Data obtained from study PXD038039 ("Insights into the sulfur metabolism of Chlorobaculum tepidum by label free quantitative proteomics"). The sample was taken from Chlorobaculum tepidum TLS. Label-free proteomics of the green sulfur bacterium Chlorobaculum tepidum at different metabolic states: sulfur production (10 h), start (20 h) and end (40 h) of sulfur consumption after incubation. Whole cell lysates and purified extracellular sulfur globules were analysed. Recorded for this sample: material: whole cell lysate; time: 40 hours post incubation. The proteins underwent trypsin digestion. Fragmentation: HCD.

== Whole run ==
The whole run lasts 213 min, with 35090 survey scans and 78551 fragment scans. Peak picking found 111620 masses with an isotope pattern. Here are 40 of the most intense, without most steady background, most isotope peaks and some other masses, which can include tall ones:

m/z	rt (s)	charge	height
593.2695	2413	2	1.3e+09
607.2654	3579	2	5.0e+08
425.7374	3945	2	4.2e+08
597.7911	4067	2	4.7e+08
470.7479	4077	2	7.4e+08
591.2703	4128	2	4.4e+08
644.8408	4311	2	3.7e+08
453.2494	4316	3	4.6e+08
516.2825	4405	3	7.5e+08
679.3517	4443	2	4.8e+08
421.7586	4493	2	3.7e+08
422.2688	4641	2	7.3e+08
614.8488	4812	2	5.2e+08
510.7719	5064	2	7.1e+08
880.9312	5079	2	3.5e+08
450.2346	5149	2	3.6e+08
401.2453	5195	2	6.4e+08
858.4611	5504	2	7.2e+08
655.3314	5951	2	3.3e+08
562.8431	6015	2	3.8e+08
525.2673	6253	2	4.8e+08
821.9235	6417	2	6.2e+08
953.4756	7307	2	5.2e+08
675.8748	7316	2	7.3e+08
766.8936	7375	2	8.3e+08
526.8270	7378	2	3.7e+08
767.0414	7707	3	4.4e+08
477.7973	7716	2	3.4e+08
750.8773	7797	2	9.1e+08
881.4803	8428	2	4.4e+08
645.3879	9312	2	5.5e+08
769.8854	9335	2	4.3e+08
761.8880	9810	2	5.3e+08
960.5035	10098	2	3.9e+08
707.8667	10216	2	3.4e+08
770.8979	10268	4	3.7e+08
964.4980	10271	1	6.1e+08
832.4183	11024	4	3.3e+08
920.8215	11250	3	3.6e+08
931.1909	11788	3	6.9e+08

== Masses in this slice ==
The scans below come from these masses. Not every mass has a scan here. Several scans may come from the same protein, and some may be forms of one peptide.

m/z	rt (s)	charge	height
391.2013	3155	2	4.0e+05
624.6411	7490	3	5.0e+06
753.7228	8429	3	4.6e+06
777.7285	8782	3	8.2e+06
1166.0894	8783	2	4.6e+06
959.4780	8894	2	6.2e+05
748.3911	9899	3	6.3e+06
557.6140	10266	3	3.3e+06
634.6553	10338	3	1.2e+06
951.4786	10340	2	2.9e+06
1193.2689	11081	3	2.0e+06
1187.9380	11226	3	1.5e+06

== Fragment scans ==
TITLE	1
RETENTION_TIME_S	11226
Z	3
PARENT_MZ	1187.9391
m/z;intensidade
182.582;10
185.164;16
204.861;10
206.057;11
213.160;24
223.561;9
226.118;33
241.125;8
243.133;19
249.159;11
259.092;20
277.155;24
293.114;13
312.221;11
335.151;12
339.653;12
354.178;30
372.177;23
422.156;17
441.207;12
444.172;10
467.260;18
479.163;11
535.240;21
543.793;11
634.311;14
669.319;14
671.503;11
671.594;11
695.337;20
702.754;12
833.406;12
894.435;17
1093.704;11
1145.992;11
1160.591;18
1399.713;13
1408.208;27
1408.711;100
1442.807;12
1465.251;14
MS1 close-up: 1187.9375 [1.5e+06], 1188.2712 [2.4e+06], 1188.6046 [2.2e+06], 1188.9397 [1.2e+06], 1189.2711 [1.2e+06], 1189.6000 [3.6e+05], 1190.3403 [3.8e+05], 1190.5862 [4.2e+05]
Sequences that fit:
1. VLEEYLPQQLSDEEVEAAIREIIAQTGATSMK | tentative
Protein: GatB/Yqey family protein (CT0607, Q8KES5), if the peptide is right
Interpreted peaks: 185.16 = a2, 213.16 = b2, 634.31 = b5, 695.34 = y7, 894.44 = y9, 1408.21 = y26^2+

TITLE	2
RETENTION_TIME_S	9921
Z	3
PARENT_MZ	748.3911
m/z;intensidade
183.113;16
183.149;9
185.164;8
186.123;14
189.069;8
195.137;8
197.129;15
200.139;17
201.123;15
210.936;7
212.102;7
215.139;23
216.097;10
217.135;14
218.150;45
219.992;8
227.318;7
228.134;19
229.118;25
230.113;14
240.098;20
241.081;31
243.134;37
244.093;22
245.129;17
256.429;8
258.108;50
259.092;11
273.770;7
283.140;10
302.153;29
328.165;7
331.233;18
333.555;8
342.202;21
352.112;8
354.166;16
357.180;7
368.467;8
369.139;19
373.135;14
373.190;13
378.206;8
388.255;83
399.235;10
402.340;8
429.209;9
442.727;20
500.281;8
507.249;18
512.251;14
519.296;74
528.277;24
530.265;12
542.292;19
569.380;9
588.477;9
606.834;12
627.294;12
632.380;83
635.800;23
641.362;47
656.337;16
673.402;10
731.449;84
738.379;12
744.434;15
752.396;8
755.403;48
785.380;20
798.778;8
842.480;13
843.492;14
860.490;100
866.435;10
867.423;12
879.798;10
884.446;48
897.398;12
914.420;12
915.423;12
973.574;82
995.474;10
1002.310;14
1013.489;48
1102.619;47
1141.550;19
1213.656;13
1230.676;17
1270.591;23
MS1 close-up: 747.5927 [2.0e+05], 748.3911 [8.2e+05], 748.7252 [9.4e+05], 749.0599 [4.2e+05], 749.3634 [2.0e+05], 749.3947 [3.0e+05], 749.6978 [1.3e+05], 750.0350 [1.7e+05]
Sequences that fit:
1. VGGKGELNEEQELEVLMGLAK | confident
Protein: GatB/Yqey family protein (CT0607, Q8KES5)
Interpreted peaks: 186.12 = a3, 189.07 = int MG, 200.14 = y2-H2O, 201.12 = y2-NH3, 215.14 = int EL-CO, 216.10 = int NE-CO, 218.15 = y2, 228.13 = int LN, 229.12 = int EV, 230.11 = int EQ-CO, 240.10 = int EQ-H2O, 241.08 = int EE-H2O, 243.13 = int EL, 244.09 = int NE, 258.11 = int EQ, 259.09 = int EE, 302.15 = int LMG, 331.23 = y3, 342.20 = int LEV, 357.18 = int ELN, 373.14 = int NEE, 373.19 = int MGLA, 378.21 = b8^2+, 388.26 = y4, 399.24 = b5, 442.73 = b9^2+, 500.28 = a6, 507.25 = b10^2+, 519.30 = y5, 528.28 = b6, 606.83 = y11-H2O^2+, 632.38 = y6, 635.80 = b12^2+, 641.36 = b7, 731.45 = y7, 738.38 = b8-NH3, 755.40 = b8, 842.48 = y8-H2O, 860.49 = y8, 866.44 = b9-H2O, 867.42 = b9-NH3, 884.45 = b9, 973.57 = y9, 995.47 = b10-H2O, 1013.49 = b10, 1102.62 = y10, 1141.55 = b11, 1213.66 = y11-NH3, 1230.68 = y11, 1270.59 = b12

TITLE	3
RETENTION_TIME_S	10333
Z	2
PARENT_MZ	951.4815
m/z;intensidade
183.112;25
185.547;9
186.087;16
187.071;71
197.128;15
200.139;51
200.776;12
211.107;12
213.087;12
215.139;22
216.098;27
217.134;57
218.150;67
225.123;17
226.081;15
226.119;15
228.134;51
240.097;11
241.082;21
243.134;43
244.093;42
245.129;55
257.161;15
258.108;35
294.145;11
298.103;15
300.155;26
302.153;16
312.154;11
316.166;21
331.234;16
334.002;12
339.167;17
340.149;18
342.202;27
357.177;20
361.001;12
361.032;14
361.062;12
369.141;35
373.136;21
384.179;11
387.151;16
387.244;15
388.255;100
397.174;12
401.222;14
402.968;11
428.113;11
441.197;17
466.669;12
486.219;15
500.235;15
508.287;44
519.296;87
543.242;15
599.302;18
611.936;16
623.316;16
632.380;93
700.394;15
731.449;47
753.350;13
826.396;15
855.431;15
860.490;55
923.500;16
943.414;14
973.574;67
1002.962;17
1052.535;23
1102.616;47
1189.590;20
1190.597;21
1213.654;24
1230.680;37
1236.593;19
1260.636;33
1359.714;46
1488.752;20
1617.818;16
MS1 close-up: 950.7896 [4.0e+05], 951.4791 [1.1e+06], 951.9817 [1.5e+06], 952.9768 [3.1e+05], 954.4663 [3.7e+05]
Compared with scan 2, this peptide measures about 341.20 Da lighter. Shared peaks include that scan's y4, y5, y6, y7, y8, y9, y10 and y11. Moved by the same mass: scan 2's b6 to 187.07 (b2 here), b7 to 300.16 (b3 here), b9 to 543.24 (b5 here).
Sequences that fit:
1. GELNEEQELEVLMGLAK | confident
Protein: GatB/Yqey family protein (CT0607, Q8KES5)
Interpreted peaks: 187.07 = b2, 200.14 = y2-H2O, 218.15 = y2, 300.16 = b3, 302.15 = int LMG, 331.23 = y3, 339.17 = int ELN-H2O, 342.20 = int LEV, 357.18 = int ELN, 369.14 = int EEQ-H2O, 373.14 = int NEE, 387.15 = int EEQ, 388.26 = y4, 397.17 = b4-NH3, 401.22 = int VLMG, 486.22 = int ELNE, 500.24 = int EQEL, 519.30 = y5, 543.24 = b5, 632.38 = y6, 731.45 = y7, 860.49 = y8, 973.57 = y9, 1102.62 = y10, 1213.65 = y11-NH3, 1230.68 = y11, 1359.71 = y12, 1488.75 = y13

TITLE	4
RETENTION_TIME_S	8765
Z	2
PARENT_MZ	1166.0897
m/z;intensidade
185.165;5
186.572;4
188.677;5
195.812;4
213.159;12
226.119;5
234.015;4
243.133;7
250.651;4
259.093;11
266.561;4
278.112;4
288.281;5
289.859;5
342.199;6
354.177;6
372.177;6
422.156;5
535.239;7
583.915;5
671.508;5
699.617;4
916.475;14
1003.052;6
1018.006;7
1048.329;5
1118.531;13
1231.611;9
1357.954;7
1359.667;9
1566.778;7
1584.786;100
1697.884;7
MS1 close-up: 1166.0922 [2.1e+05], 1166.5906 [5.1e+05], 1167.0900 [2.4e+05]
Sequences that fit:
1. VLEEYLPQQLSDEEVEAAIR | fairly confident
Protein: GatB/Yqey family protein (CT0607, Q8KES5)
Interpreted peaks: 185.17 = a2, 213.16 = b2, 226.12 = int PQ, 243.13 = int LE, 259.09 = int EE, 342.20 = b3, 354.18 = int PQQ, 372.18 = int LEE, 422.16 = int EEY, 535.24 = int LEEY, 916.48 = y8, 1118.53 = y10, 1231.61 = y11, 1359.67 = y12, 1566.78 = y14-H2O, 1584.79 = y14, 1697.88 = y15

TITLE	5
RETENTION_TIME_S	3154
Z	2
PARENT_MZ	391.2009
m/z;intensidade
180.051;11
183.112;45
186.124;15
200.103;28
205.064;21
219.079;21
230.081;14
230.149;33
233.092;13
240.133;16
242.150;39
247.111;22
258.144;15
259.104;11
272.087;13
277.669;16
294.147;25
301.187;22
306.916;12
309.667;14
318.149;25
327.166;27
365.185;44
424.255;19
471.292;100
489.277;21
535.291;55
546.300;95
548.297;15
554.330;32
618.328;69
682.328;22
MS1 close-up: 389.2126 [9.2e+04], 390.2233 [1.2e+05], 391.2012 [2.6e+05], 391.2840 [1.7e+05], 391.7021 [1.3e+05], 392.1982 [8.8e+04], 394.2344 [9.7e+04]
Sequences that fit:
1. VM(+15.99)GLAM(+15.99)K | confident
Protein: GatB/Yqey family protein (CT0607, Q8KES5)
Interpreted peaks: 183.11 = b2-CH4SO, 230.15 = y2-CH4SO, 240.13 = b3-CH4SO, 247.11 = b2, 294.15 = y2, 301.19 = y3-CH4SO, 365.19 = y3, 424.26 = b5-CH4SO, 471.29 = y5-CH4SO, 535.29 = y5, 618.33 = y6-CH4SO, 682.33 = y6

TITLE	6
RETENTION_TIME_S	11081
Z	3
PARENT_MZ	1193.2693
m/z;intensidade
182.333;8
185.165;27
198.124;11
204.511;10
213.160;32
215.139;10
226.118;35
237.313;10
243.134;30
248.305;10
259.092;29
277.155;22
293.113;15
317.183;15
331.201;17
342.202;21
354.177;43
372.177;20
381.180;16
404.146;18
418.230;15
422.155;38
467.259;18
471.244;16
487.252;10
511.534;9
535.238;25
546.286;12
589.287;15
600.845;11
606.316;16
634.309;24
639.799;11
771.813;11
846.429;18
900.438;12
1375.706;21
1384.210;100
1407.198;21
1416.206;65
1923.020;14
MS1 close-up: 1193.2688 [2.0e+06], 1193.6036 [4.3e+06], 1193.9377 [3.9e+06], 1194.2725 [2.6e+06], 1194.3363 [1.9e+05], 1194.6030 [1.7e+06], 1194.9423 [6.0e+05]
Sequences that fit:
1. VLEEYLPQQLSDEEVEAAIREIIAQTGATSM(+15.99)K | tentative
Protein: GatB/Yqey family protein (CT0607, Q8KES5), if the peptide is right
Interpreted peaks: 185.17 = a2, 213.16 = b2, 317.18 = y3-CH4SO, 342.20 = b3, 354.18 = int PQQ, 372.18 = int LEE, 381.18 = y3, 404.15 = int EEY-H2O, 418.23 = y4-CH4SO, 422.16 = int EEY, 467.26 = int LPQQ, 471.24 = b4, 535.24 = int LEEY, 546.29 = y6-CH4SO, 606.32 = a5, 634.31 = b5, 846.43 = y9-CH4SO, 1384.21 = y26-CH4SO^2+, 1407.20 = y26-H2O^2+, 1416.21 = y26^2+

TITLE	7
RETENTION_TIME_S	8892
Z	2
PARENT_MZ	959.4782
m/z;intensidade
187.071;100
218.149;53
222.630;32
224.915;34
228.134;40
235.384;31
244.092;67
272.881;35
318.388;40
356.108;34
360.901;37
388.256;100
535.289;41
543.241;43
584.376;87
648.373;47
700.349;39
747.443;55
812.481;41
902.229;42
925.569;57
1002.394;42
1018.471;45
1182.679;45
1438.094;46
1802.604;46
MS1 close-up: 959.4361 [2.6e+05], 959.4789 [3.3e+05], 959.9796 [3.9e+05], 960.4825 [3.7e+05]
Against scan 3, this peptide measures about 15.99 Da heavier. The peaks in common include scan 3's b2, b5, y2 and y4. Shifted by that mass: scan 3's y5 to 535.29, y6 to 648.37, y7 to 747.44.
Sequences that fit:
1. GELNEEQELEVLM(+15.99)GLAK | fairly confident
Protein: GatB/Yqey family protein (CT0607, Q8KES5)
Interpreted peaks: 187.07 = b2, 218.15 = y2, 388.26 = y4, 535.29 = y5, 543.24 = b5, 584.38 = y6-CH4SO, 648.37 = y6, 747.44 = y7, 812.48 = y8-CH4SO, 925.57 = y9-CH4SO, 1182.68 = y11-CH4SO

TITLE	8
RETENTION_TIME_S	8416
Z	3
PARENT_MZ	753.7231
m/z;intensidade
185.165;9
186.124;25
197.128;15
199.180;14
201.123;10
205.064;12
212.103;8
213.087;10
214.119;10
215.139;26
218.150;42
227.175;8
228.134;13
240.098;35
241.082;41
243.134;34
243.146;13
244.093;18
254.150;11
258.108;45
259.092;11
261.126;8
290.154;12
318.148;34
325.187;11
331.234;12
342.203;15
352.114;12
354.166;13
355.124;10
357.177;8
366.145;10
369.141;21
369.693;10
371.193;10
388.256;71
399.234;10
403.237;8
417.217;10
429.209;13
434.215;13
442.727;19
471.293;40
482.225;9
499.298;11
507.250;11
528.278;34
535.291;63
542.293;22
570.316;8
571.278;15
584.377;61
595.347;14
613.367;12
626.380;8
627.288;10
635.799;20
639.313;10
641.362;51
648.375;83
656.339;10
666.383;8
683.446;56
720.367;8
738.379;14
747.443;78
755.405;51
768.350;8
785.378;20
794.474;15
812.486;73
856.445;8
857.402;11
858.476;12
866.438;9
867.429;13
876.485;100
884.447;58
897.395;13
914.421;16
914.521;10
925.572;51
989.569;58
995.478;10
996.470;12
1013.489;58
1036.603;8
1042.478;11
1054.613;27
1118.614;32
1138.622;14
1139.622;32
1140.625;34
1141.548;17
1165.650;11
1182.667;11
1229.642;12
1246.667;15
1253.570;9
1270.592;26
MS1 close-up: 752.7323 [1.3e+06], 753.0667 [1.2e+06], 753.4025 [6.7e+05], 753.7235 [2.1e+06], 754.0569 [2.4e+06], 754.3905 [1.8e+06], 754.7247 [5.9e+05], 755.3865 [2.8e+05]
Compared with scan 2, the neutral mass is about 16.00 Da heavier. The peaks in common include scan 2's b10, b10^2+, b11, b12, b12^2+, y2, y3 and y4. Shifted by that mass: that scan's y5 to 535.29, y6 to 648.38, y7 to 747.44, y8 to 876.49, y9 to 989.57.
Sequences that fit:
1. VGGKGELNEEQELEVLM(+15.99)GLAK | confident
Protein: GatB/Yqey family protein (CT0607, Q8KES5)
Interpreted peaks: 186.12 = a3, 201.12 = y2-NH3, 205.06 = int M(+15.99)G, 214.12 = b3, 215.14 = int EL-CO, 218.15 = y2, 228.13 = int LN, 240.10 = int EQ-H2O, 241.08 = int EE-H2O, 243.13 = int EL, 243.15 = int GGK, 244.09 = int NE, 258.11 = int EQ, 259.09 = int EE, 261.13 = int LM(+15.99), 318.15 = int LM(+15.99)G, 325.19 = b4-NH3, 331.23 = y3, 342.20 = int LEV, 357.18 = int ELN, 369.69 = b8-NH3^2+, 371.19 = int QEL, 388.26 = y4, 399.23 = b5, 417.22 = int VLM(+15.99)G, 434.22 = b9-NH3^2+, 442.73 = b9^2+, 471.29 = y5-CH4SO, 507.25 = b10^2+, 528.28 = b6, 535.29 = y5, 571.28 = b11^2+, 584.38 = y6-CH4SO, 613.37 = a7, 627.29 = b12-NH3^2+, 635.80 = b12^2+, 641.36 = b7, 648.38 = y6, 683.45 = y7-CH4SO, 738.38 = b8-NH3, 747.44 = y7, 755.41 = b8, 812.49 = y8-CH4SO, 858.48 = y8-H2O, 866.44 = y15^2+, 867.43 = b9-NH3, 876.49 = y8, 884.45 = b9, 925.57 = y9-CH4SO, 989.57 = y9, 995.48 = b10-H2O, 996.47 = b10-NH3, 1013.49 = b10, 1054.61 = y10-CH4SO, 1118.61 = y10, 1141.55 = b11, 1182.67 = y11-CH4SO, 1229.64 = y11-NH3, 1246.67 = y11, 1253.57 = b12-NH3, 1270.59 = b12

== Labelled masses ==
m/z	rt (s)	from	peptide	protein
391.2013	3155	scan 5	VM(+15.99)GLAM(+15.99)K	GatB/Yqey family protein (Q8KES5)
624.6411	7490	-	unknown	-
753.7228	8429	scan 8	VGGKGELNEEQELEVLM(+15.99)GLAK	GatB/Yqey family protein (Q8KES5)
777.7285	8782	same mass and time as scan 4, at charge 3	VLEEYLPQQLSDEEVEAAIR	GatB/Yqey family protein (Q8KES5)
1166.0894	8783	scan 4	VLEEYLPQQLSDEEVEAAIR	GatB/Yqey family protein (Q8KES5)
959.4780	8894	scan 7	GELNEEQELEVLM(+15.99)GLAK	GatB/Yqey family protein (Q8KES5)
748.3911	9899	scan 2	VGGKGELNEEQELEVLMGLAK	GatB/Yqey family protein (Q8KES5)
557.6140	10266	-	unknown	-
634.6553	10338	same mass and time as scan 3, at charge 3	GELNEEQELEVLMGLAK	GatB/Yqey family protein (Q8KES5)
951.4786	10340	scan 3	GELNEEQELEVLMGLAK	GatB/Yqey family protein (Q8KES5)
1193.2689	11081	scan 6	VLEEYLPQQLSDEEVEAAIREIIAQTGATSM(+15.99)K (uncertain)	GatB/Yqey family protein (Q8KES5), if the peptide is right
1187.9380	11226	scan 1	VLEEYLPQQLSDEEVEAAIREIIAQTGATSMK (uncertain)	GatB/Yqey family protein (Q8KES5), if the peptide is right

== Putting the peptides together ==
- Scans 2, 3, 4, 5, 7 and 8: 4 peptides of GatB/Yqey family protein (CT0607, Q8KES5). These scans cover residues 42-62, 89-108 and 125-131 of its 152 residues. Scans 1 and 6 may belong here too.